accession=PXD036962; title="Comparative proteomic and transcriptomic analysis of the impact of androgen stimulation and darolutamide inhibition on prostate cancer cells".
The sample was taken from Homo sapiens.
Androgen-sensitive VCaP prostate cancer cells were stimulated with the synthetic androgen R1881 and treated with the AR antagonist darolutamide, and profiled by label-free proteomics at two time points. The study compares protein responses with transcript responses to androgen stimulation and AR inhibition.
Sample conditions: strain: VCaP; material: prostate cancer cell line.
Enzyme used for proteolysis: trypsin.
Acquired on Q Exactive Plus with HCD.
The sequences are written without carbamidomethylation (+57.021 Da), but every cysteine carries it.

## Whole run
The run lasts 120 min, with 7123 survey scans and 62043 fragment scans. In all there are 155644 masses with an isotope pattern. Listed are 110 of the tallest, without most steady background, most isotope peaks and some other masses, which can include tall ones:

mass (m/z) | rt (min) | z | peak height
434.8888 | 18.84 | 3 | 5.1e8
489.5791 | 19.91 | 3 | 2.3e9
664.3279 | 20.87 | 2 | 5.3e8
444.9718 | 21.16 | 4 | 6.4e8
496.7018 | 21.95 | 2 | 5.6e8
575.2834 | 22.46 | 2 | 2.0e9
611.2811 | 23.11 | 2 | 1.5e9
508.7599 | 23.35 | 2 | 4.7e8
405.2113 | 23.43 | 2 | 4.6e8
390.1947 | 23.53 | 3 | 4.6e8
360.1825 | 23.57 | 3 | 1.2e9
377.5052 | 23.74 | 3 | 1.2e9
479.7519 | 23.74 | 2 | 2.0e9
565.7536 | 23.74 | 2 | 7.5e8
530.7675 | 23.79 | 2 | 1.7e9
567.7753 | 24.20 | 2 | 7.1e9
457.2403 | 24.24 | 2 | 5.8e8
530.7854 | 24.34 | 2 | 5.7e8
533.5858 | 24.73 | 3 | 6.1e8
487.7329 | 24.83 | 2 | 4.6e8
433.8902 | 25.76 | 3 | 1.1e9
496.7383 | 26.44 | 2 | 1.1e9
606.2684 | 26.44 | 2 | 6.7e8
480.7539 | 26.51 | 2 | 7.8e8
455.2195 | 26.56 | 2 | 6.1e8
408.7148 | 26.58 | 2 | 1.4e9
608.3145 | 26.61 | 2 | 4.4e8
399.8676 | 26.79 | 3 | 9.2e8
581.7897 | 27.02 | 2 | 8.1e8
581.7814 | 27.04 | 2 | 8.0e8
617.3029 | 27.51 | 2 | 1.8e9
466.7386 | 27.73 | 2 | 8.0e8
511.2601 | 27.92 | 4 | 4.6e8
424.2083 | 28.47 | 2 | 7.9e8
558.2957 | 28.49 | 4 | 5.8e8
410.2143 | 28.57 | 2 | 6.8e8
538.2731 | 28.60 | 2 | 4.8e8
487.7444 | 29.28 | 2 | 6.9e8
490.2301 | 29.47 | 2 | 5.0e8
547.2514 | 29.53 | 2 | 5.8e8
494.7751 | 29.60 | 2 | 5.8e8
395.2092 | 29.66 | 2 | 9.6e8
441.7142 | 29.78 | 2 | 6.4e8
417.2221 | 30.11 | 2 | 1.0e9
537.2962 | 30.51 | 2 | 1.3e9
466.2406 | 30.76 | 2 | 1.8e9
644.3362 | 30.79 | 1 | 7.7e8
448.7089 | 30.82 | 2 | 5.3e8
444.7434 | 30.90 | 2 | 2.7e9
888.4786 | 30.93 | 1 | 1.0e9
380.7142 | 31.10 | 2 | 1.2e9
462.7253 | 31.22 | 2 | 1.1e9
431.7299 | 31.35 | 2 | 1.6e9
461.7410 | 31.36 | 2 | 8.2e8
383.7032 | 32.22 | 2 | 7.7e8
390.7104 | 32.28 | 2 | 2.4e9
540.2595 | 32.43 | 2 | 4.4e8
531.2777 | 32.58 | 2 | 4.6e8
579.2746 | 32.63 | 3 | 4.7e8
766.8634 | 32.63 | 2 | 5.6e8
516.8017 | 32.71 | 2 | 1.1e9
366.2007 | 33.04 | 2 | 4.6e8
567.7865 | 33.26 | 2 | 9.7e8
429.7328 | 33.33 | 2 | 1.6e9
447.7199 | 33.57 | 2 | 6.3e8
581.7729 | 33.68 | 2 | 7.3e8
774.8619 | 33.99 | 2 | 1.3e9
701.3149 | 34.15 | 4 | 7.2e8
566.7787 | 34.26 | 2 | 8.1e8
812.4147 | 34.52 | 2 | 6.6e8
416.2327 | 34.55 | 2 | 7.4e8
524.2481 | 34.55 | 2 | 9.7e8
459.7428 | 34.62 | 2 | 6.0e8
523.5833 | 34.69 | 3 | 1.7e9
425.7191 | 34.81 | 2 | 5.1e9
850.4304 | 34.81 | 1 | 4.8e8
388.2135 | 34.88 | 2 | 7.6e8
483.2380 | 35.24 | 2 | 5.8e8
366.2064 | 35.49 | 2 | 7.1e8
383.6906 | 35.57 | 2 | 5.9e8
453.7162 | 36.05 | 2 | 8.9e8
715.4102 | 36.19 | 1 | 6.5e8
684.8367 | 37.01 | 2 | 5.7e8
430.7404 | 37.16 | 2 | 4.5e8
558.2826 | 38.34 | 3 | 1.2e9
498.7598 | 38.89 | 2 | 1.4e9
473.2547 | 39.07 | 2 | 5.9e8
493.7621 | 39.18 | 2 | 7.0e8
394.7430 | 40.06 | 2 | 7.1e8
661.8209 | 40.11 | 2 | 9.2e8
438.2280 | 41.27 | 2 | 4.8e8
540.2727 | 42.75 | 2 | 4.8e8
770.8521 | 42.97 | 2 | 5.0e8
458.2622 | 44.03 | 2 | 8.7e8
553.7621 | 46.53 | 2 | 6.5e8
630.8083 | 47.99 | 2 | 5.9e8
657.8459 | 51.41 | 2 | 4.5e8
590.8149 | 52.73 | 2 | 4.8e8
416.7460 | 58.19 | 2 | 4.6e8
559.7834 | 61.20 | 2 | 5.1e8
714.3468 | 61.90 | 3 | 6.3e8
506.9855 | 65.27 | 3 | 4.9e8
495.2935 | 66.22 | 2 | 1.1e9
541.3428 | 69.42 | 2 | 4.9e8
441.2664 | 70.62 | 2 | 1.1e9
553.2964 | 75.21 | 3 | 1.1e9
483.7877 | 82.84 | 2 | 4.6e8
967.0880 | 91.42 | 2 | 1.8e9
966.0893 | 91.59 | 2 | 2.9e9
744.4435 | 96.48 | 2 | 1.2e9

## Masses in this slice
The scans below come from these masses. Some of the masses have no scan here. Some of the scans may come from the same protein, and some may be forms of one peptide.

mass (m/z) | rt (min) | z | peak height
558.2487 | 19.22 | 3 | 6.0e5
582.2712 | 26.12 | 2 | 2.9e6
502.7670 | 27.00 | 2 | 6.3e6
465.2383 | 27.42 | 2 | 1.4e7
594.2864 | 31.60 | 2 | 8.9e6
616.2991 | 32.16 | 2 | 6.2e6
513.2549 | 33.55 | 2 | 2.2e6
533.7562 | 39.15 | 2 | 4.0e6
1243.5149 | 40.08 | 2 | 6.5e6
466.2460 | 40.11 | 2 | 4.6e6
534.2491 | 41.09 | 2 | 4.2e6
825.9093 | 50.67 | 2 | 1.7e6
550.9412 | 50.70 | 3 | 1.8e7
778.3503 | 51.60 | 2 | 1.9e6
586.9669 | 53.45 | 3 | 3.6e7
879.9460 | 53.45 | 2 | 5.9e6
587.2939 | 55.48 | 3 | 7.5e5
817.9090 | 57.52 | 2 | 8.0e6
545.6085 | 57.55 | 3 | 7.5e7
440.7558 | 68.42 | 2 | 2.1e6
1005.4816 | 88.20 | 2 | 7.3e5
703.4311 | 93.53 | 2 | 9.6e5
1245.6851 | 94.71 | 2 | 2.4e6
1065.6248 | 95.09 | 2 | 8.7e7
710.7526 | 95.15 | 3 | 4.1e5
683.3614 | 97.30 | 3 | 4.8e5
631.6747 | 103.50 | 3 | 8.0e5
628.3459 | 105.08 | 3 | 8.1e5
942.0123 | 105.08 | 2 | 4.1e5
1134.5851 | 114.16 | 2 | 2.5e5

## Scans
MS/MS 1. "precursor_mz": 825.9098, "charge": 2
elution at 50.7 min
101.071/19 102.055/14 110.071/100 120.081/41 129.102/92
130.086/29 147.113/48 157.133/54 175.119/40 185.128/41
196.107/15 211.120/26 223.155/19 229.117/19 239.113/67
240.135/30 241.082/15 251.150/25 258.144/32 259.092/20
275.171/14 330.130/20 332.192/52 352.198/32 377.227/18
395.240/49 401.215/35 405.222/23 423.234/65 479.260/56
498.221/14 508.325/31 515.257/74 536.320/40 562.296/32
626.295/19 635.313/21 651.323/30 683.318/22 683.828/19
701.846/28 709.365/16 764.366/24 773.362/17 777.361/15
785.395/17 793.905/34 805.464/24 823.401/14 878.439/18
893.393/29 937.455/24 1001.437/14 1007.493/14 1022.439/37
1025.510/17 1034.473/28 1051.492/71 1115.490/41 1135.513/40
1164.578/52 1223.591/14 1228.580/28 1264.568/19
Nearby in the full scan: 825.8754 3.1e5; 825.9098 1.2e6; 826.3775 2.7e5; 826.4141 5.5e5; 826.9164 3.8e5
Top hit: AITHLNNNFM(+15.99)FGQK - 99%
Source protein: Heterogeneous nuclear ribonucleoprotein L (HNRNPL, P14866)
Fragment annotation:
  110.07 imm H
  129.10 y_1-H2O
  1051.49 y_9-CH4SO
  423.23 b_4
  479.26 y_4
  157.13 a_2
  332.19 y_3
  1164.58 y_10-CH4SO
  395.24 a_4
  147.11 y_1
  185.13 b_2
  1115.49 y_9
  120.08 imm F
  536.32 b_5
  793.91 prec-CH4SO 2+
  258.14 y_2-NH3
  352.20 int(ITH)
  562.30 y_5-CH4SO
  508.33 a_5
  651.32 y_11-CH4SO 2+
  130.09 y_1-NH3
  1228.58 y_10
  937.46 y_8-CH4SO
  405.22 b_4-H2O
  683.32 y_11 2+
  626.30 y_5
  101.07 imm Q
  878.44 b_8
  1025.51 b_9
  773.36 y_6
  709.37 y_6-CH4SO
  275.17 y_2
  1007.49 b_9-H2O

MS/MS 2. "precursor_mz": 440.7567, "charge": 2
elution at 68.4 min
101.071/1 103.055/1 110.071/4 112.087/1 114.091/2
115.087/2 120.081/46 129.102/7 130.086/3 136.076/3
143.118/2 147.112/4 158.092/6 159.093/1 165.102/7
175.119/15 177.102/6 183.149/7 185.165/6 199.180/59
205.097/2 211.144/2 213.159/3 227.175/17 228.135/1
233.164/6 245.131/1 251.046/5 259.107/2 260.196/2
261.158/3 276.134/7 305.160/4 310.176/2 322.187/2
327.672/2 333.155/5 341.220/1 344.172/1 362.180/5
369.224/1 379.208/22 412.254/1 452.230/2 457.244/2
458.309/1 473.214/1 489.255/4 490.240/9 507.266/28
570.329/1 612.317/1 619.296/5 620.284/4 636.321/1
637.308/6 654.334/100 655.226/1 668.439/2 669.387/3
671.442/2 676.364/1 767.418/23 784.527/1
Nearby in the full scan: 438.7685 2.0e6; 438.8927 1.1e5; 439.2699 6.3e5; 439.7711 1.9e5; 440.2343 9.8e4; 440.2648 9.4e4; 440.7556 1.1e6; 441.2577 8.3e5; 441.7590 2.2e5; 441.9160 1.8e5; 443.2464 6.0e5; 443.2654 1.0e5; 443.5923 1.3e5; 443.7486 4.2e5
Top hit: LLFQGFR - 99%
Source protein: Serine/threonine-protein kinase B-raf (BRAF, P15056)
Fragment annotation:
  654.33 y_5
  199.18 a_2
  120.08 imm F
  507.27 y_4
  767.42 y_6
  379.21 y_3
  227.18 b_2
  175.12 y_1
  490.24 y_4-NH3
  276.13 int(FQ)
  158.09 y_1-NH3
  637.31 y_5-NH3
  233.16 int(LF-CO)
  177.10 int(GF-CO)
  362.18 y_3-NH3
  333.16 int(FQG)
  489.26 y_4-H2O
  305.16 y_2-NH3
  261.16 int(LF)
  327.67 y_5 2+
  205.10 int(GF)
  322.19 y_2
  101.07 imm Q
  112.09 imm R-NH3

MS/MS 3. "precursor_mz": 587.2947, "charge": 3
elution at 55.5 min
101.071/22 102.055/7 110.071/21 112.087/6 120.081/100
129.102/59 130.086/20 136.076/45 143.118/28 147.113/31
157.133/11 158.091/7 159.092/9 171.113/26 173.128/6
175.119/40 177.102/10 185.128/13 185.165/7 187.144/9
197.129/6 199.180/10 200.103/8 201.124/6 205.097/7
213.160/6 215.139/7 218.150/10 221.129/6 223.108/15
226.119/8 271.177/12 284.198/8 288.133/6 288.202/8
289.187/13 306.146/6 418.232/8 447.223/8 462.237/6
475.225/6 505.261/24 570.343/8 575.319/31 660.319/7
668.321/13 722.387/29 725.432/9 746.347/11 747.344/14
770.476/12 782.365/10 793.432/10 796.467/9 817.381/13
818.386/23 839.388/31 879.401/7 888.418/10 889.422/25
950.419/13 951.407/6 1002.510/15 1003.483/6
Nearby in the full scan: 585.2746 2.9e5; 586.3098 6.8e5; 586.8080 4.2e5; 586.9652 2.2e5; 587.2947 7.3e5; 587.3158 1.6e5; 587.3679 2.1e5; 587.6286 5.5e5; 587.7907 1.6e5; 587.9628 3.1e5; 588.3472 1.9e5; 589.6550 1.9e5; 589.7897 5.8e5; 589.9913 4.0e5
Top hit: KFN(+0.98)ALFAQGNYSEAAK - 95%
Source protein: Clathrin heavy chain 1 (CLTC, Q00610)
Fragment annotation:
  120.08 imm F
  129.10 y_1-H2O
  136.08 imm Y
  147.11 y_1
  575.32 b_5
  839.39 y_8
  722.39 b_6
  505.26 y_5
  101.07 imm Q
  130.09 y_1-NH3
  223.11 b_4-NH3 2+
  950.42 y_9-NH3
  668.32 y_6
  185.13 int(AL)
  289.19 y_3
  271.18 y_3-H2O
  157.13 int(AL-CO)
  782.37 y_7
  218.15 y_2
  418.23 y_4
  200.10 int(AQ)
  447.22 int(FN(+0.98)AL)
  102.06 imm E
  201.12 y_2-NH3
  475.23 y_9-H2O 2+
  462.24 b_4

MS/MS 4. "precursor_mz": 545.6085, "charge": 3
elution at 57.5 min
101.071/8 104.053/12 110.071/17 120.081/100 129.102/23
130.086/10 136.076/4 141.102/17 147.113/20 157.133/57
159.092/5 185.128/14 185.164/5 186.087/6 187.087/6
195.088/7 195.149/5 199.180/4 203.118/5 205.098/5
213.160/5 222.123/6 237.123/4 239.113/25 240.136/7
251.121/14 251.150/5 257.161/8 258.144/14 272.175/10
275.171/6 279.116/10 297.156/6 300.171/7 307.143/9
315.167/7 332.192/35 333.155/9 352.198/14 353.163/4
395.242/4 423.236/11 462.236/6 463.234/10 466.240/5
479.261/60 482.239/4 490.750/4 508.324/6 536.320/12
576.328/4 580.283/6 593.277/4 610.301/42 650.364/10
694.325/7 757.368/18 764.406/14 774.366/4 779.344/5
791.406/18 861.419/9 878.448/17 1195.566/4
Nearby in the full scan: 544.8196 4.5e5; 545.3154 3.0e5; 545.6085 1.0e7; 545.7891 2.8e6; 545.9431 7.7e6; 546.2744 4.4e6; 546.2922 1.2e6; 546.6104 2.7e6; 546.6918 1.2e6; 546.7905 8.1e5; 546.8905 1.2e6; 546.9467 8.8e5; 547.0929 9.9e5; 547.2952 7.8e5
Compared with scan 1, this peptide measures about 16.00 Da lighter. Shared peaks include scan 1's b_2, b_4, b_5, b_8, y_1, y_2, y_3 and y_4. Moved by the same mass: that scan's y_5 to 610.30, y_6 to 757.37.
Top hit: AITHLNNNFMFGQK - 99%
Source protein: Heterogeneous nuclear ribonucleoprotein L (HNRNPL, P14866)
Fragment annotation:
  120.08 imm F
  479.26 y_4
  157.13 a_2
  610.30 y_5
  332.19 y_3
  239.11 int(TH)
  129.10 y_1-H2O
  147.11 y_1
  757.37 y_6
  878.45 b_8
  110.07 imm H
  258.14 y_2-NH3
  764.41 b_7
  352.20 int(ITH)
  251.12 int(FM-CO)
  185.13 b_2
  536.32 b_5
  104.05 imm M
  423.24 b_4
  650.36 b_6
  130.09 y_1-NH3
  279.12 int(FM)
  333.16 int(FGQ)
  861.42 b_8-NH3
  257.16 y_2-H2O
  101.07 imm Q
  315.17 y_3-NH3
  240.14 y_4 2+
  186.09 int(GQ)
  462.24 y_4-NH3
  508.32 a_5
  275.17 y_2
  205.10 int(FG)
  251.15 int(HL)
  466.24 int(THLN)
  203.12 b_4-H2O 2+
  395.24 a_4
  593.28 y_5-NH3
  1195.57 y_10-NH3

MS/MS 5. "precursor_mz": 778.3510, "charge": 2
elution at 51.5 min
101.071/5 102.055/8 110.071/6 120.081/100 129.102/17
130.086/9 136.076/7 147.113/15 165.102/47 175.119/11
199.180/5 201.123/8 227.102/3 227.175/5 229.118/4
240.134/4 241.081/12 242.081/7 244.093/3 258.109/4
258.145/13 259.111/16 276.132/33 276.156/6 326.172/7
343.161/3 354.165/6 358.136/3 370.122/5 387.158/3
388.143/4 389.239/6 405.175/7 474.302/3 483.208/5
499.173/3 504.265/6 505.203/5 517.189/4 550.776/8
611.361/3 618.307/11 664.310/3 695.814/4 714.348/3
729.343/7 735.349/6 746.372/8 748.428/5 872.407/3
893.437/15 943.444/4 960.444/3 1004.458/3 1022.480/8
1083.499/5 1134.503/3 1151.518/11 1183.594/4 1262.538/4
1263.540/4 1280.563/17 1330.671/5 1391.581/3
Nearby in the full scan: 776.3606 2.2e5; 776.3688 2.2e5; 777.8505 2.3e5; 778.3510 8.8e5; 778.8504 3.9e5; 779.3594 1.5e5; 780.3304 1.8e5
Top hit: FQEEEFQNDIEK - 99%
Source protein: U6 snRNA (guanine-N(2))-methyltransferase THUMPD2 (THUMPD2, Q9BTF0)
Fragment annotation:
  120.08 imm F
  276.13 b_2
  1280.56 b_10
  129.10 y_1-H2O
  259.11 b_2-NH3
  147.11 y_1
  893.44 y_7
  258.15 y_2-H2O
  618.31 y_5
  1151.52 y_9
  130.09 y_1-NH3
  1022.48 y_8
  746.37 y_6
  102.06 imm E
  201.12 int(DI-CO)
  729.34 y_6-NH3
  405.18 b_3
  276.16 y_2
  504.27 y_4
  389.24 y_3
  101.07 imm Q
  505.20 int(FQND)
  258.11 int(QE)
  1263.54 b_10-H2O isotope
  695.81 y_11-H2O 2+
  517.19 b_4-NH3
  388.14 b_3-NH3
  229.12 int(DI)
  1262.54 b_10-H2O
  358.14 int(QND)
  1391.58 b_11-H2O
  343.16 int(NDI)
  1004.46 y_8-H2O
  1134.50 y_9-NH3

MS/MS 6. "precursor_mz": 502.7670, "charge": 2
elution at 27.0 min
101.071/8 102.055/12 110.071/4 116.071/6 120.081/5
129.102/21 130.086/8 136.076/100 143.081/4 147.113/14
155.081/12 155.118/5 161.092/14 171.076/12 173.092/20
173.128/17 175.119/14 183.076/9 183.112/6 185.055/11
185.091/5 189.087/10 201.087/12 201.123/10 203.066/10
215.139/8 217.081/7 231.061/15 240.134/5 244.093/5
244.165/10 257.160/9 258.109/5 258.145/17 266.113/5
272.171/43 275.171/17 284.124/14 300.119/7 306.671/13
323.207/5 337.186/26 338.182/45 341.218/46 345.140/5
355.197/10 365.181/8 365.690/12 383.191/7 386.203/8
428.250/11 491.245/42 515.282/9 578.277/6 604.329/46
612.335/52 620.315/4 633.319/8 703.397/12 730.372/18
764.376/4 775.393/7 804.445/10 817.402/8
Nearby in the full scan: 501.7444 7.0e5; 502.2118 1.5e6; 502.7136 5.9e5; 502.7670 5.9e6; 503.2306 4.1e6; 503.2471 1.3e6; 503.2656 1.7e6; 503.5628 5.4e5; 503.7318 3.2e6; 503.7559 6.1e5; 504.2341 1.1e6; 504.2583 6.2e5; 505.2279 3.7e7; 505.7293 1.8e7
Top hit: EATVISEQK - 99%
Source protein: Serum response factor-binding protein 1 (SRFBP1, Q8NEF9)
Fragment annotation:
  604.33 y_5
  491.25 y_4
  129.10 y_1-H2O
  173.09 a_2
  275.17 y_2
  258.15 y_2-NH3
  284.12 b_3-H2O
  147.11 y_1
  102.06 a_1
  703.40 y_6
  201.09 b_2
  804.45 y_7
  183.08 b_2-H2O
  257.16 y_2-H2O
  130.09 y_1-NH3
  101.07 imm Q
  386.20 y_3-H2O
  383.19 b_4-H2O
  345.14 int(SEQ)
Probably mixed in: DDYPSSPPK, 2+, precursor 503.23. Ions: b_2 231.06, y_2 244.17, y_3 341.22, y_4 428.25, y_5 515.28, y_6 612.34, y_7 775.39

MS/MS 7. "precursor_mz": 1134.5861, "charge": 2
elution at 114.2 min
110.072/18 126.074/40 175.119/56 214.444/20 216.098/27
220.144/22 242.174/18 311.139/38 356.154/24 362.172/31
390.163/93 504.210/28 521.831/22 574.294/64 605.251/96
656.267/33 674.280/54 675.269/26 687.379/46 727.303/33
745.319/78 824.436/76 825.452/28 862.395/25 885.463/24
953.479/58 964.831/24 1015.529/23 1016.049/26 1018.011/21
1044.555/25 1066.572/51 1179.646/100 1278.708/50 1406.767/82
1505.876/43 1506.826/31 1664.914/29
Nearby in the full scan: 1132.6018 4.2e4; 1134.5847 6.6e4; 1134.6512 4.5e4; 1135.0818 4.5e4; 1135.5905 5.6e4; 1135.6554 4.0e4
Top hit: (+27.99)-FDVNTSAVQVLIEHIGNLDR - 90%
Source protein: Clathrin heavy chain 1 (CLTC, Q00610)
Fragment annotation:
  1179.65 y_10
  605.25 b_5
  390.16 b_3
  1406.77 y_12
  745.32 b_7-H2O
  824.44 y_7
  574.29 y_5
  953.48 y_8
  175.12 y_1
  674.28 b_6-H2O
  1066.57 y_9
  1278.71 y_11
  687.38 y_6
  362.17 a_3
  504.21 b_4
  216.10 int(NT)
  675.27 b_6-NH3
  862.40 b_8
  110.07 imm H

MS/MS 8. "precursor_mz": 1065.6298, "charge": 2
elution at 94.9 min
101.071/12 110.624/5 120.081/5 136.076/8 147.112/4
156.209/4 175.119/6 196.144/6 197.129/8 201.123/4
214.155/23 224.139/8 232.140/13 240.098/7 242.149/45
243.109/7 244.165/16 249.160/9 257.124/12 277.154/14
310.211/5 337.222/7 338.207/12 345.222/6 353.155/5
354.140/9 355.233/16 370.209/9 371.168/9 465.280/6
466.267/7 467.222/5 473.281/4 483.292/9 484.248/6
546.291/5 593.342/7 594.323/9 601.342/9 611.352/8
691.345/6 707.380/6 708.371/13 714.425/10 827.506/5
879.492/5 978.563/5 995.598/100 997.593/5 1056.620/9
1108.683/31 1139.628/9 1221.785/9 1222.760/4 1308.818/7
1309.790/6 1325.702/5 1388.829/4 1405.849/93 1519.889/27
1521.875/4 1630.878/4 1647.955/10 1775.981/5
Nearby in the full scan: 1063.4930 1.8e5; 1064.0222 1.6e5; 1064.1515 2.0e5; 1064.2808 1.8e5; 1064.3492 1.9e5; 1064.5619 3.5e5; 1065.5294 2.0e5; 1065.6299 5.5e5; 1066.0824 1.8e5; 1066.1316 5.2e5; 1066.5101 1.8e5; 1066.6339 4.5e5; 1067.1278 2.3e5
Top hit: QIIQQNPSLLPALLQQIGR - 99%
Source protein: UV excision repair protein RAD23 homolog B (RAD23B, P54727)
Fragment annotation:
  995.60 y_9
  1405.85 y_13
  242.15 b_2
  1108.68 y_10
  1519.89 y_14
  214.16 a_2
  355.23 b_3
  708.37 b_6-NH3
  232.14 y_2
  101.07 a_1
  257.12 int(QQ)
  338.21 b_3-NH3
  714.43 y_6
  1647.96 y_15
  371.17 int(QQN)
  1056.62 prec-H2O 2+
  370.21 int(IQQ)
  483.29 b_4
  601.34 y_5
  594.32 b_5-NH3
  224.14 b_2-H2O
  611.35 b_5
  466.27 b_4-NH3
  593.34 b_5-H2O
  337.22 b_3-H2O
  243.11 int(QN)
  707.38 b_6-H2O
  345.22 y_3
  465.28 b_4-H2O
  175.12 y_1
  484.25 int(IQQN)
  827.51 y_7
  978.56 y_9-NH3
  879.49 y_16-H2O 2+
  473.28 y_4
  201.12 int(SL)
  1388.83 y_13-NH3

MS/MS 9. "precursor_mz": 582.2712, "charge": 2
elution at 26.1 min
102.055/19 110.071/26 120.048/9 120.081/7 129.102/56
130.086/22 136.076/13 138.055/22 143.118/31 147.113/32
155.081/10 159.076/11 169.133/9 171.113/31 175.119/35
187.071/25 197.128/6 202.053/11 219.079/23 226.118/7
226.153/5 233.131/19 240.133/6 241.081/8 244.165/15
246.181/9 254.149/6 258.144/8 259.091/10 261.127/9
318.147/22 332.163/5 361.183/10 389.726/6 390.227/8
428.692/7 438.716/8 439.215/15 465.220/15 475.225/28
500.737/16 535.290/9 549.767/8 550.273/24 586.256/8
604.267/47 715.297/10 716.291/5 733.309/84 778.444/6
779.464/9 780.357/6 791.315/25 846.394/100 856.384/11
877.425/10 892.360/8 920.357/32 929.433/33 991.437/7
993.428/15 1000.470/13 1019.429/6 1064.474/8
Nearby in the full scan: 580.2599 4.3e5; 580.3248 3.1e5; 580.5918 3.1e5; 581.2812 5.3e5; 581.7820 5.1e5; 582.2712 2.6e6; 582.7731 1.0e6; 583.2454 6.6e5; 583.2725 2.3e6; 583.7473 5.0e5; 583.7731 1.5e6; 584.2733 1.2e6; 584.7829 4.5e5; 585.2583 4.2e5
Top hit: VAM(+15.99)LEENGER - 99%
Source protein: NudC domain-containing protein 3 (NUDCD3, Q8IVD9)
Fragment annotation:
  846.39 y_7
  733.31 y_6
  604.27 y_5
  175.12 y_1
  929.43 y_8-CH4SO
  143.12 a_2
  171.11 b_2
  475.23 y_4
  550.27 prec-CH4SO 2+
  318.15 b_3
  102.06 imm E
  993.43 y_8
  1000.47 y_9-CH4SO
  715.30 y_6-H2O
  361.18 y_3
  586.26 y_5-H2O
  1064.47 y_9
  254.15 b_3-CH4SO
  332.16 int(AM(+15.99)L)

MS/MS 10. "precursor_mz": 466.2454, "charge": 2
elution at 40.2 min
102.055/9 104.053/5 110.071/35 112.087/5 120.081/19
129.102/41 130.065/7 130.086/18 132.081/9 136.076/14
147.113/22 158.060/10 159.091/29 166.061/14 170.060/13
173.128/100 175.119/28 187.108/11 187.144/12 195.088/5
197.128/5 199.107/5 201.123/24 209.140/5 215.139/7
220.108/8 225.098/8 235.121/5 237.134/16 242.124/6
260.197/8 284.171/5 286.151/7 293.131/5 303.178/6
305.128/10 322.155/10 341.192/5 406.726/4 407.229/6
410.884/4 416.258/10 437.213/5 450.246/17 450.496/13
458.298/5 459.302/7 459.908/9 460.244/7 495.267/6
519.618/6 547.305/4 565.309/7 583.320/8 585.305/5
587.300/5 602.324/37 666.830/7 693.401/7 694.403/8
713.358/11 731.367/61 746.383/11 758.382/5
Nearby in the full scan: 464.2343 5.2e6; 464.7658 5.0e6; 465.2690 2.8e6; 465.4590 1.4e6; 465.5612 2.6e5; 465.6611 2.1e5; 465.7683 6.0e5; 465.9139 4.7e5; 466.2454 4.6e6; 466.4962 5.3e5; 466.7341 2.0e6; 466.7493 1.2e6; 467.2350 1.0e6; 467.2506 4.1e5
Top hit: SLEGELQR - 98%
Source protein: Rootletin (CROCC, Q5TZA2)
Fragment annotation:
  173.13 a_2
  731.37 y_6
  602.32 y_5
  175.12 y_1
  201.12 b_2
  713.36 y_6-H2O
  416.26 y_3
  102.06 imm E
  286.15 y_2-NH3
  303.18 y_2
  112.09 imm R-NH3

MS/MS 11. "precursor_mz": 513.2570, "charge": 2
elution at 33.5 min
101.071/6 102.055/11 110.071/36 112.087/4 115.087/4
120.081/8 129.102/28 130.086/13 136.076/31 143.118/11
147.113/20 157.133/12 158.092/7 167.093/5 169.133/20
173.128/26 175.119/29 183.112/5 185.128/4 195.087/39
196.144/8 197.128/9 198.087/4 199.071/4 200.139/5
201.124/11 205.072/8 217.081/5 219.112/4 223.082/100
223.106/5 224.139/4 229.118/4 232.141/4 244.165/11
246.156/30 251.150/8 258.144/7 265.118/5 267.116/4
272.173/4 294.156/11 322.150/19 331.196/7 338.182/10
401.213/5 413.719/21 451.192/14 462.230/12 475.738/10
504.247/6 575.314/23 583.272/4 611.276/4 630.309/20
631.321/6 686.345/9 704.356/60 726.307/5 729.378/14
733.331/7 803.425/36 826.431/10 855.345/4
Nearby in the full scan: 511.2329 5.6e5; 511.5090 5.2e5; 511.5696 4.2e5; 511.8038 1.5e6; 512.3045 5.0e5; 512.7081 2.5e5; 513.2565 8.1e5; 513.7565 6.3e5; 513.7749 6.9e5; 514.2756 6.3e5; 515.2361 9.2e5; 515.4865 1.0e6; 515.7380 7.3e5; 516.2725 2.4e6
Top hit: (+27.99)-GHVELSEAR - 85% / something else - 15%
Source protein: Zinc finger CCCH-type antiviral protein 1-like (ZC3HAV1L, Q96H79)
Fragment annotation:
  223.08 b_2
  704.36 y_6
  195.09 a_2
  803.43 y_7
  110.07 imm H
  246.16 y_2
  175.12 y_1
  173.13 int(LS-CO)
  575.31 y_5
  322.15 b_3
  451.19 b_4
  462.23 y_4
  201.12 int(LS)
  294.16 a_3
  102.06 imm E
  686.35 y_6-H2O
  205.07 b_2-H2O
  158.09 y_1-NH3
  504.25 prec-H2O 2+
  217.08 int(SE)
  183.11 int(LS-H2O)
  223.11 y_4-NH3 2+
  112.09 imm R-NH3
  199.07 int(SE-H2O)
  229.12 int(VE)

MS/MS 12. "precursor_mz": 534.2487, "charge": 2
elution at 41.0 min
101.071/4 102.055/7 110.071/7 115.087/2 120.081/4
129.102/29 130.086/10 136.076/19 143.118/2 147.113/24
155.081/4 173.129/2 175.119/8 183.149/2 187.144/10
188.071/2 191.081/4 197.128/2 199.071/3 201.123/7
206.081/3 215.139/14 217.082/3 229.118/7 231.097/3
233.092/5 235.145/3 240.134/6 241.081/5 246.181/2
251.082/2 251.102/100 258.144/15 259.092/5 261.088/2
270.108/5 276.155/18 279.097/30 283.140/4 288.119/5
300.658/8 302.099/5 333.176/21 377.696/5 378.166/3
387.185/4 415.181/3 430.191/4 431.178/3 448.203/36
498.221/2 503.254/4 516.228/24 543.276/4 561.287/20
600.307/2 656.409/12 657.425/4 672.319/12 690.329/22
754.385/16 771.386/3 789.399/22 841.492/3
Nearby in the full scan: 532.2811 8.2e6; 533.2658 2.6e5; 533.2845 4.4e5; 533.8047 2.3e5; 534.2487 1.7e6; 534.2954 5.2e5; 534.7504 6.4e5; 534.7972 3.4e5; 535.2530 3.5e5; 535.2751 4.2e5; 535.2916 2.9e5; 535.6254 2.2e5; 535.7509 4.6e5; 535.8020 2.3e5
Top hit: DYVEIN(+0.98)GEK - 99%
Source protein: Suppressor of tumorigenicity 14 protein (ST14, Q9Y5Y6)
Fragment annotation:
  251.10 a_2
  448.20 y_4
  279.10 b_2
  129.10 y_1-H2O
  147.11 y_1
  690.33 y_6
  789.40 y_7
  333.18 y_3
  561.29 y_5
  136.08 imm Y
  276.16 y_2
  258.14 y_2-H2O
  672.32 y_6-H2O
  130.09 y_1-NH3
  102.06 imm E
  229.12 int(VE)
  201.12 int(VE-CO)
  302.10 int(N(+0.98)GE)
  430.19 y_4-H2O
  543.28 y_5-H2O
  431.18 y_4-NH3
  771.39 y_7-H2O
  415.18 int(EIN(+0.98)G)
  378.17 b_3
  261.09 b_2-H2O

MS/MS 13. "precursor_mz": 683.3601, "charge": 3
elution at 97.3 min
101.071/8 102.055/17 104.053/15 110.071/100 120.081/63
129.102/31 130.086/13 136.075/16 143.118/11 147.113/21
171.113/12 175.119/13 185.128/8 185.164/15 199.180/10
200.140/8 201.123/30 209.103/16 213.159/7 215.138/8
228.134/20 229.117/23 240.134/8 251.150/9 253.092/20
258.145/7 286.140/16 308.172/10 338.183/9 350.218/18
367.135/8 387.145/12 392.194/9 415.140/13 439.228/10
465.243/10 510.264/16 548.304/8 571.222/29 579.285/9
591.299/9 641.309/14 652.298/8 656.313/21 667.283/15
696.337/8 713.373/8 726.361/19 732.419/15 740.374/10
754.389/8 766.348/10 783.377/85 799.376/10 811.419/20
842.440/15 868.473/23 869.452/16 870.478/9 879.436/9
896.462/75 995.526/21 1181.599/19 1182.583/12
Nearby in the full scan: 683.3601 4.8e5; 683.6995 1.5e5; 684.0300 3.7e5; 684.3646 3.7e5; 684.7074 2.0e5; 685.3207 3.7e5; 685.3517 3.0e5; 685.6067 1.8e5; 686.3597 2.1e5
Top hit: unknown

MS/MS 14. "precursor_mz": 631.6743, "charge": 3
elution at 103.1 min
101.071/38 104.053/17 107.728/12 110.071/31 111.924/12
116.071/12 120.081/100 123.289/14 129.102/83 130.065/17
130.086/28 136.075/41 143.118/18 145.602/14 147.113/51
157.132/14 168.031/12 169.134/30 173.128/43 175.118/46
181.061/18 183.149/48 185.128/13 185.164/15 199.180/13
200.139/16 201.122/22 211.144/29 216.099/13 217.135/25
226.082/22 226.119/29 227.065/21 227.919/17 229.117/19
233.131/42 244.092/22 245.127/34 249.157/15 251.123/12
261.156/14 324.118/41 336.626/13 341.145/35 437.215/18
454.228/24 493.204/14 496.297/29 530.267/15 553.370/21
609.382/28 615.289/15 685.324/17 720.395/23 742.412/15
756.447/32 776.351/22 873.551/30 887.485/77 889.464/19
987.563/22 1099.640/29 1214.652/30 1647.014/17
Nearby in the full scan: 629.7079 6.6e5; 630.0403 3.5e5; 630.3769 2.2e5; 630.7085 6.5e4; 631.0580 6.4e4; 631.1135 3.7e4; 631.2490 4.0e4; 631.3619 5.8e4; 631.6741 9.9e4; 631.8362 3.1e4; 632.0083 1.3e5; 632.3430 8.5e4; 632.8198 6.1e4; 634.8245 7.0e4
Top hit: QDPLPQDLVMFLHALR - 99%
Source protein: Pseudouridylate synthase RPUSD2 (RPUSD2, Q8IZ73)
Fragment annotation:
  120.08 imm F
  887.49 y_7
  183.15 int(PL-CO)
  175.12 y_1
  324.12 b_3-NH3
  101.07 a_1
  341.15 b_3
  756.45 y_6
  110.07 imm H
  211.14 int(PL)
  496.30 y_4
  1099.64 y_9
  226.12 int(PQ)
  609.38 y_5
  454.23 b_4
  720.40 y_12 2+
  226.08 b_2-H2O
  201.12 int(DL-CO)
  244.09 b_2
  776.35 b_7-H2O
  227.07 b_2-NH3
  229.12 int(DL)
  104.05 imm M
  157.13 int(AL-CO)
  185.13 int(AL)
  216.10 a_2

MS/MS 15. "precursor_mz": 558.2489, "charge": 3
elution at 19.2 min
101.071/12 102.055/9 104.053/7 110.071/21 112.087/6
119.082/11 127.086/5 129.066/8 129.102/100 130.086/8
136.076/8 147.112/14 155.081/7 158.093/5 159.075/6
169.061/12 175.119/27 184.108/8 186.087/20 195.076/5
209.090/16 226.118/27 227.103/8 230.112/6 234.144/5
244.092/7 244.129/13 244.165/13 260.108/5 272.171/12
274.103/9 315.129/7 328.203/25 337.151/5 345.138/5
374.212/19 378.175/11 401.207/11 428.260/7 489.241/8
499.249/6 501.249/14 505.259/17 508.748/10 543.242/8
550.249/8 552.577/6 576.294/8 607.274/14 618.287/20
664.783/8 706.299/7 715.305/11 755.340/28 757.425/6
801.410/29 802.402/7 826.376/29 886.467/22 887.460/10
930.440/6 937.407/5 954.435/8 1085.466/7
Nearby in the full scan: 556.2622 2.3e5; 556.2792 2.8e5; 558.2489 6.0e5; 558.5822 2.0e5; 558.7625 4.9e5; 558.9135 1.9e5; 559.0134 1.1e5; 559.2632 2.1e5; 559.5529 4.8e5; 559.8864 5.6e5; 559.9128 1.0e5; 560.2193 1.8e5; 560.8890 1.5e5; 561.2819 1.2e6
Top hit: DKTDGAMQAHEDAQR - 99%
Source protein: Rootletin (CROCC, Q5TZA2)
Fragment annotation:
  826.38 y_7
  755.34 y_6
  175.12 y_1
  226.12 b_2-H2O
  110.07 imm H
  618.29 y_5
  374.21 y_3
  607.27 y_11 2+
  244.13 b_2
  101.07 imm Q
  378.18 y_6 2+
  715.31 y_13 2+
  102.06 imm E
  274.10 int(TDG)
  227.10 b_2-NH3
  489.24 y_4
  543.24 y_9 2+
  664.78 y_12 2+
  954.44 y_8
  1085.47 y_9
  706.30 y_13-H2O 2+
  244.09 int(DGA)
  315.13 int(DAQ)
  104.05 imm M
  112.09 imm R-NH3
  552.58 prec-NH3 3+
  260.11 int(GAM)
  158.09 y_1-NH3
  345.14 int(TDGA)
  937.41 y_8-NH3

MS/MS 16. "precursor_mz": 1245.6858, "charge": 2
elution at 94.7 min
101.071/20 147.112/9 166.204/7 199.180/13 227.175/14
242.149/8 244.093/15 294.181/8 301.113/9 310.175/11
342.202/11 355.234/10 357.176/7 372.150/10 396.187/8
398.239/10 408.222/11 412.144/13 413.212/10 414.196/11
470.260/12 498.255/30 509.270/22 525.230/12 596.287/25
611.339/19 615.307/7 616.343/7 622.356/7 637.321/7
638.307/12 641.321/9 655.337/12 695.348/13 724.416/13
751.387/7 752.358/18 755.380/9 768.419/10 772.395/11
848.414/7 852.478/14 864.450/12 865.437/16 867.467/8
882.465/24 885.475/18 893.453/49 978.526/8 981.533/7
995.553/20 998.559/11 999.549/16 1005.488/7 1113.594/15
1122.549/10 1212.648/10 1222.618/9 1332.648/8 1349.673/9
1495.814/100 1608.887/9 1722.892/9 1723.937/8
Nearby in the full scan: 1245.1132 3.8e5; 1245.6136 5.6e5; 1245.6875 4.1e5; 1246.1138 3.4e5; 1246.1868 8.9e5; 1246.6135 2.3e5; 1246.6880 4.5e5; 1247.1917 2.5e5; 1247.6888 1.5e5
Top hit: LLQDQGLNIPSVVNFQIISTYK - 99%
Source protein: Zinc finger CCCH-type antiviral protein 1-like (ZC3HAV1L, Q96H79)
Fragment annotation:
  1495.81 y_13
  498.26 y_4
  882.47 b_8
  995.55 b_9
  101.07 imm Q
  611.34 y_5
  999.55 y_8
  865.44 b_8-NH3
  1113.59 y_9
  244.09 int(QD)
  227.18 b_2
  852.48 y_7
  724.42 y_6
  199.18 a_2
  470.26 b_4
  864.45 b_8-H2O
  655.34 b_6
  638.31 b_6-NH3
  414.20 int(DQGL)
  310.18 y_2
  768.42 b_7
  1212.65 y_10
  398.24 int(GLNI)
  372.15 int(QDQ)
  413.21 int(QGLN)
  355.23 b_3
  147.11 y_1
  301.11 int(DQG)
  1608.89 y_14
  242.15 int(LQ)
  978.53 b_9-NH3
  357.18 int(LQD)
  981.53 y_8-H2O

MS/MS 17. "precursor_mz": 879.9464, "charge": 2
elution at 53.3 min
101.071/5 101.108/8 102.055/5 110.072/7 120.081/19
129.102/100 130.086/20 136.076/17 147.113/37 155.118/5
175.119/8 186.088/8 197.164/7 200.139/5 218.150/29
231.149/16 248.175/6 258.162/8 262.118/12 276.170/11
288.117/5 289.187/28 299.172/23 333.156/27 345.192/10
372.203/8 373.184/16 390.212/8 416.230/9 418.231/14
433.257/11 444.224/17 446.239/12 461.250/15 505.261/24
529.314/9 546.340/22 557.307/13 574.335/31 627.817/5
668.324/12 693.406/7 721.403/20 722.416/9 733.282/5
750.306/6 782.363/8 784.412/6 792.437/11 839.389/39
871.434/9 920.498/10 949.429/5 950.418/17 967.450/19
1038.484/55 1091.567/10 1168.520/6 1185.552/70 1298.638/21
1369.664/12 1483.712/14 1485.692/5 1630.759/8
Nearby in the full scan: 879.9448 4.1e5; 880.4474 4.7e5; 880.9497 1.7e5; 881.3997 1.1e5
Compared with scan 3, this peptide measures about 0.98 Da lighter. The peaks in common include scan 3's y_1, y_2, y_3, y_4, y_5, y_6, y_7 and y_8. Shifted by that mass: that scan's b_4 to 461.25, b_5 to 574.34, b_6 to 721.40.
Top hit: KFNALFAQGNYSEAAK - 99%
Source protein: Clathrin heavy chain 1 (CLTC, Q00610)
Fragment annotation:
  129.10 y_1-H2O
  1185.55 y_11
  1038.48 y_10
  839.39 y_8
  147.11 y_1
  574.34 b_5
  218.15 y_2
  289.19 y_3
  333.16 int(FNA)
  505.26 y_5
  299.17 int(NAL)
  546.34 a_5
  1298.64 y_12
  130.09 y_1-NH3
  721.40 b_6
  120.08 imm F
  967.45 y_9
  136.08 imm Y
  950.42 y_9-NH3
  444.22 b_4-NH3
  373.18 b_3-NH3
  461.25 b_4
  1483.71 y_14
  418.23 y_4
  557.31 b_5-NH3
  668.32 y_6
  262.12 int(FN)
  446.24 int(FNAL)
  1369.66 y_13
  792.44 b_7
  433.26 a_4
  276.17 b_2
  1091.57 b_10
  920.50 b_8
  871.43 prec-NH3 2+
  390.21 b_3
  258.16 b_2-H2O
  101.11 a_1
  372.20 b_3-H2O
  186.09 int(NA)
  782.36 y_7
  693.41 a_6
  1168.52 y_11-NH3
  248.18 a_2
  200.14 y_2-H2O
  101.07 imm Q
  288.12 int(SEA)
  102.06 imm E
  949.43 y_9-H2O
  627.82 b_11 2+

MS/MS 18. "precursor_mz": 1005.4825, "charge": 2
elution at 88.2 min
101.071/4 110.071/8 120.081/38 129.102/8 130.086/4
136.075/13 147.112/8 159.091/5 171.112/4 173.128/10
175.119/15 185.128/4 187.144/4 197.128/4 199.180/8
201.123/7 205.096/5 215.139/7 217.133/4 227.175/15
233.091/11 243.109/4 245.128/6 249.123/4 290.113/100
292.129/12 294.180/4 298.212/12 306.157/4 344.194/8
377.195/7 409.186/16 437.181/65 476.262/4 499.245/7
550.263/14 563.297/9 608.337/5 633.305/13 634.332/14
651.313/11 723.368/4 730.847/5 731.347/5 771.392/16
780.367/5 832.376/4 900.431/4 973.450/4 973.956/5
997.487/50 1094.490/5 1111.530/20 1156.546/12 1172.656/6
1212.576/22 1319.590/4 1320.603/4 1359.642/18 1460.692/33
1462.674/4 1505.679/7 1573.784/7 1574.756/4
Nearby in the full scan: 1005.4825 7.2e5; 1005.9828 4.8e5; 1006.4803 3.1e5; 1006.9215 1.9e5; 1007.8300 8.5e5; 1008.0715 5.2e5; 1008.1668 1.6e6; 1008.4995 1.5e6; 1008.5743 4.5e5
Top hit: (+27.99)-GFGFITFTNPEHASVAMR - 90%
Source protein: RNA-binding protein 3 (RBM3, P98179)
Fragment annotation:
  290.11 b_3
  437.18 b_4
  997.49 y_9
  120.08 imm F
  1460.69 y_13
  1212.58 y_11
  1111.53 y_10
  1359.64 y_12
  409.19 a_4
  771.39 y_7
  175.12 y_1
  550.26 b_5
  634.33 y_6
  633.31 b_6-H2O
  233.09 b_2
  651.31 b_6
  563.30 y_5
  110.07 imm H
  1573.78 y_14
  499.25 y_9 2+
  215.14 int(IT)
  377.20 y_3
  731.35 y_13 2+ isotope
  730.85 y_13 2+
  780.37 b_7-H2O
  205.10 a_2
  187.14 int(IT-CO)
  306.16 y_2
  900.43 y_8
  476.26 y_4
  249.12 int(TF)
  171.11 int(VA)
  197.13 int(IT-H2O)

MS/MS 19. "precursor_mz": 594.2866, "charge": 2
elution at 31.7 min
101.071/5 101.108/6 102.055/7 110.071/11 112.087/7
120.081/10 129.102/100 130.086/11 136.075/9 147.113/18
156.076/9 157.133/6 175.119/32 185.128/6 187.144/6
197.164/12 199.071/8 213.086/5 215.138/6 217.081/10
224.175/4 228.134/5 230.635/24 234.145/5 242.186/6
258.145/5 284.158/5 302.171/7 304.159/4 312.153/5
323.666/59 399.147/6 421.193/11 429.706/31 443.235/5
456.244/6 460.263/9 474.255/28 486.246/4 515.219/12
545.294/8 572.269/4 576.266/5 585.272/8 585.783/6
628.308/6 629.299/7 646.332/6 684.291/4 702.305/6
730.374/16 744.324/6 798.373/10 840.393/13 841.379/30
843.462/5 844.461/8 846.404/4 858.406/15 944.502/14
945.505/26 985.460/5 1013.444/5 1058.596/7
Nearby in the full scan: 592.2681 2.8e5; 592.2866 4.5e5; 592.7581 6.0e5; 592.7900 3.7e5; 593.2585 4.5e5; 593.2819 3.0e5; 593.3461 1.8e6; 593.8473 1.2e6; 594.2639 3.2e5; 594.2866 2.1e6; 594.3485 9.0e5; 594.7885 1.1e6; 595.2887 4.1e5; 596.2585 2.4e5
Top hit: (+27.99)-STLPDADRER - 85% / something else - 15%
Source protein: Alpha-actinin-4 (ACTN4, O43707)
Fragment annotation:
  323.67 y_5 2+
  175.12 y_1
  429.71 y_7 2+
  841.38 y_7-NH3
  858.41 y_7
  840.39 y_7-H2O
  421.19 y_7-NH3 2+
  217.08 b_2
  460.26 y_3
  585.27 prec-H2O 2+
  199.07 b_2-H2O
  112.09 imm R-NH3
  102.06 imm E
  302.17 a_3
  629.30 y_5-NH3
  646.33 y_5
  628.31 y_5-H2O
  399.15 int(PDAD)
  744.32 y_6-NH3
  1013.44 b_9
  312.15 b_3-H2O
  443.24 y_3-NH3
  985.46 a_9
  684.29 int(PDADRE)
  304.16 y_2
  486.25 y_8 2+

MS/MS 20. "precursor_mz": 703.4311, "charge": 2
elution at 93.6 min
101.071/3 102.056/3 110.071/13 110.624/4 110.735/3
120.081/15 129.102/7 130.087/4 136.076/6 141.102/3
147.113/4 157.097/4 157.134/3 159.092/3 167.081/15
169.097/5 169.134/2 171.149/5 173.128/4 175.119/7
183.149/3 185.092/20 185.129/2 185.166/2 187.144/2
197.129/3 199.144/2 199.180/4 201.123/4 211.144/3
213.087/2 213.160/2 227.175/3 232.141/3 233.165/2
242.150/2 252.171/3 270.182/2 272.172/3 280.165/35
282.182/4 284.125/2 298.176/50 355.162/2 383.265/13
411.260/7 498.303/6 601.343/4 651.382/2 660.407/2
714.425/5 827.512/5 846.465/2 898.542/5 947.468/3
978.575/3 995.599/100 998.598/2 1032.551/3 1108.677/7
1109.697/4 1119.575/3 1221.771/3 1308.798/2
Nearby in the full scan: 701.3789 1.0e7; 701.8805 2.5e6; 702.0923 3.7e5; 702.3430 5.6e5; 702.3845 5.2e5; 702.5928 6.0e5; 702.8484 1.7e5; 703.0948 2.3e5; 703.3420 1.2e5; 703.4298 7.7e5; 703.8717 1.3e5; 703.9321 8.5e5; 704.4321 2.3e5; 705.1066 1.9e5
Relative to scan 8, this peptide measures about 724.40 Da lighter. Recurring here: that scan's y_1, y_2, y_5, y_6, y_7, y_9 and y_10.
Top hit: PSLLPALLQQIGR - 99%
Source protein: UV excision repair protein RAD23 homolog B (RAD23B, P54727)
Fragment annotation:
  995.60 y_9
  298.18 b_3
  280.17 b_3-H2O
  185.09 b_2
  167.08 b_2-H2O
  383.27 a_4
  411.26 b_4
  1108.68 y_10
  175.12 y_1
  498.30 y_9 2+
  714.43 y_6
  898.54 y_8
  169.10 int(PA)
  827.51 y_7
  157.10 a_2
  201.12 int(SL)
  601.34 y_5
  199.18 int(LL-CO)
  173.13 int(SL-CO)
  282.18 int(LPA)
  211.14 int(LP)
  1221.77 y_11
  101.07 imm Q
  141.10 int(PA-CO)
  183.15 int(LP-CO)
  978.58 y_9-NH3
  232.14 y_2
  157.13 int(AL-CO)
  227.18 int(LL)
  1308.80 y_12
  185.13 int(AL)
  242.15 int(LQ)
  270.18 a_3
  651.38 int(PALLQQ)

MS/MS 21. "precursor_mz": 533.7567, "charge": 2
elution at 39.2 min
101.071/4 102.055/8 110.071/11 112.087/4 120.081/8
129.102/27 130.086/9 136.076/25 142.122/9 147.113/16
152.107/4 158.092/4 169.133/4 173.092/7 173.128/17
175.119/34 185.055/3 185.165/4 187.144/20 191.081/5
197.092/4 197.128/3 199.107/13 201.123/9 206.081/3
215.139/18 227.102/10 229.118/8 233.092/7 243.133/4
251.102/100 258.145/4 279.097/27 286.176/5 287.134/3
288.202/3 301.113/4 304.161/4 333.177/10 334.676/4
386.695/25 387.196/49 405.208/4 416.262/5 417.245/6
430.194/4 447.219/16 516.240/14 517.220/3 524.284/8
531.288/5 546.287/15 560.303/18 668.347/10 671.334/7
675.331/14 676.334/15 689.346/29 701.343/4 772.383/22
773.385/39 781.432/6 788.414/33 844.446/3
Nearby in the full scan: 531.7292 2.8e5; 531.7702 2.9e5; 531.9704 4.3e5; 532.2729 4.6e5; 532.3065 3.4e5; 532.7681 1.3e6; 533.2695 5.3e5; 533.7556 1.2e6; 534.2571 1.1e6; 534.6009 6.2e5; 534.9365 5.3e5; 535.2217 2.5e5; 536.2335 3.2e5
Relative to scan 12, the neutral mass is about 0.98 Da lighter. Recurring here: scan 12's b_2, y_1 and y_3. Moved by the same mass: that scan's y_4 to 447.22, y_5 to 560.30, y_6 to 689.35, y_7 to 788.41.
Top hit: DYVEINGEK - 99%
Source protein: Suppressor of tumorigenicity 14 protein (ST14, Q9Y5Y6)
Fragment annotation:
  251.10 a_2
  788.41 y_7
  689.35 y_6
  279.10 b_2
  129.10 y_1-H2O
  136.08 imm Y
  560.30 y_5
  447.22 y_4
  147.11 y_1
  333.18 y_3
  130.09 y_1-NH3
  102.06 imm E
  671.33 y_6-H2O
  430.19 y_4-NH3
  258.15 y_2-H2O
  301.11 int(NGE)
Probably mixed in: TALIHDGLAR, 2+, precursor 533.80. Ions: b_2 173.09, y_1 175.12, b_3 286.18, y_4 416.26, y_5 531.29, y_6 668.35, y_7 781.43

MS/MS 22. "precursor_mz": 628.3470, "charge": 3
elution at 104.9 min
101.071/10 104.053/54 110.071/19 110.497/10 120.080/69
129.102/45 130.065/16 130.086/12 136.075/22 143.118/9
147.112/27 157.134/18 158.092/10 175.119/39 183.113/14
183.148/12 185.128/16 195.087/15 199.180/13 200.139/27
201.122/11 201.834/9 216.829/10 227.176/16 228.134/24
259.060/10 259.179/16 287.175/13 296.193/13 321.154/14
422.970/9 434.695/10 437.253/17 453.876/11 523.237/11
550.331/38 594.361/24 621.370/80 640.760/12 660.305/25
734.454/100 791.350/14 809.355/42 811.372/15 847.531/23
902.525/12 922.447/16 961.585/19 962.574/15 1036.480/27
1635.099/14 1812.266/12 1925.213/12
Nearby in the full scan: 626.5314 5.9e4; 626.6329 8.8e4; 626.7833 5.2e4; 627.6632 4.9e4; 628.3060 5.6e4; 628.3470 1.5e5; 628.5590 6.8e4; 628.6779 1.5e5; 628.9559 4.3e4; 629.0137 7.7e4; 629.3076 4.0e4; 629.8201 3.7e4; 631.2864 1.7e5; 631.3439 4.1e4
Top hit: GHPDVATMLNILALVYR - 99%
Source protein: Kinesin light chain 4 (KLC4, Q9NSK0)
Fragment annotation:
  734.45 y_6
  621.37 y_5
  104.05 imm M
  809.36 b_8
  175.12 y_1
  550.33 y_4
  1036.48 b_10
  200.14 int(LN-CO)
  660.31 b_7-H2O
  228.13 int(LN)
  847.53 y_7
  136.08 imm Y
  961.59 y_8
  110.07 imm H
  157.13 int(LA-CO)
  437.25 y_3
  185.13 int(LA)
  922.45 b_9
  227.18 int(IL)
  195.09 b_2
  791.35 b_8-H2O
  321.15 y_2-NH3
  199.18 int(IL-CO)
  158.09 y_1-NH3

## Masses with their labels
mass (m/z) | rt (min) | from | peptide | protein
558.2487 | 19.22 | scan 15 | DKTDGAMQAHEDAQR | CROCC
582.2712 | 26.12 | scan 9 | VAM(+15.99)LEENGER | NUDCD3
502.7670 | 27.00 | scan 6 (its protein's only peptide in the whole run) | EATVISEQK | SRFBP1 (rests on one peptide)
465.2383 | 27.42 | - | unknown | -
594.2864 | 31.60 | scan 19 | (+27.99)-STLPDADRER | ACTN4
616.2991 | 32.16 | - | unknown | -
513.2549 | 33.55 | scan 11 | (+27.99)-GHVELSEAR | ZC3HAV1L
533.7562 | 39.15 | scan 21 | DYVEINGEK | ST14
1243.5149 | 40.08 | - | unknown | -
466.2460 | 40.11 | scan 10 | SLEGELQR | CROCC
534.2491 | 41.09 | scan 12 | DYVEIN(+0.98)GEK | ST14
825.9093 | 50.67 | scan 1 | AITHLNNNFM(+15.99)FGQK | HNRNPL
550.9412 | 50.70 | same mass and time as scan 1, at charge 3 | AITHLNNNFM(+15.99)FGQK | HNRNPL
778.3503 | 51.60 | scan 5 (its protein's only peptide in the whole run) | FQEEEFQNDIEK | THUMPD2 (rests on one peptide)
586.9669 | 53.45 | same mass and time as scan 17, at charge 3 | KFNALFAQGNYSEAAK | CLTC
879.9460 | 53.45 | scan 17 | KFNALFAQGNYSEAAK | CLTC
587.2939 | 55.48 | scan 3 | KFN(+0.98)ALFAQGNYSEAAK | CLTC
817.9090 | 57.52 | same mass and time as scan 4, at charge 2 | AITHLNNNFMFGQK | HNRNPL
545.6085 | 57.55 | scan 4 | AITHLNNNFMFGQK | HNRNPL
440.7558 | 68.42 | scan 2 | LLFQGFR | BRAF
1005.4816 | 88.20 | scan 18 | (+27.99)-GFGFITFTNPEHASVAMR | RBM3
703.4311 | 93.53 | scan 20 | PSLLPALLQQIGR | RAD23B
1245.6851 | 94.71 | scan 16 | LLQDQGLNIPSVVNFQIISTYK | ZC3HAV1L
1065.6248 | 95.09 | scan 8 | QIIQQNPSLLPALLQQIGR | RAD23B
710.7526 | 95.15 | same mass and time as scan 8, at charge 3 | QIIQQNPSLLPALLQQIGR | RAD23B
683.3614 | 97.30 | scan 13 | unknown | -
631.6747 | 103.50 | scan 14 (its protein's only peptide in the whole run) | QDPLPQDLVMFLHALR | RPUSD2 (rests on one peptide)
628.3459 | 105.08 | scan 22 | GHPDVATMLNILALVYR | KLC4
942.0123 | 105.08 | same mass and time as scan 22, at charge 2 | GHPDVATMLNILALVYR | KLC4
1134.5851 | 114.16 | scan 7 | (+27.99)-FDVNTSAVQVLIEHIGNLDR | CLTC

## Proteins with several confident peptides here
- Scans 3, 7 and 17: 2 peptides of Clathrin heavy chain 1 (CLTC, Q00610). These scans cover residues 367-382 and 1075-1094 of its 1675 residues.
- Scans 8 and 20: 2 peptides of UV excision repair protein RAD23 homolog B (RAD23B, P54727). These scans cover residues 290-308 of its 409 residues.
- Scans 10 and 15: 2 peptides of Rootletin (CROCC, Q5TZA2). These scans cover residues 575-589 and 1660-1667 of its 2017 residues.
- Scans 11 and 16: 2 peptides of Zinc finger CCCH-type antiviral protein 1-like (ZC3HAV1L, Q96H79). These scans cover residues 28-36 and 221-242 of its 300 residues.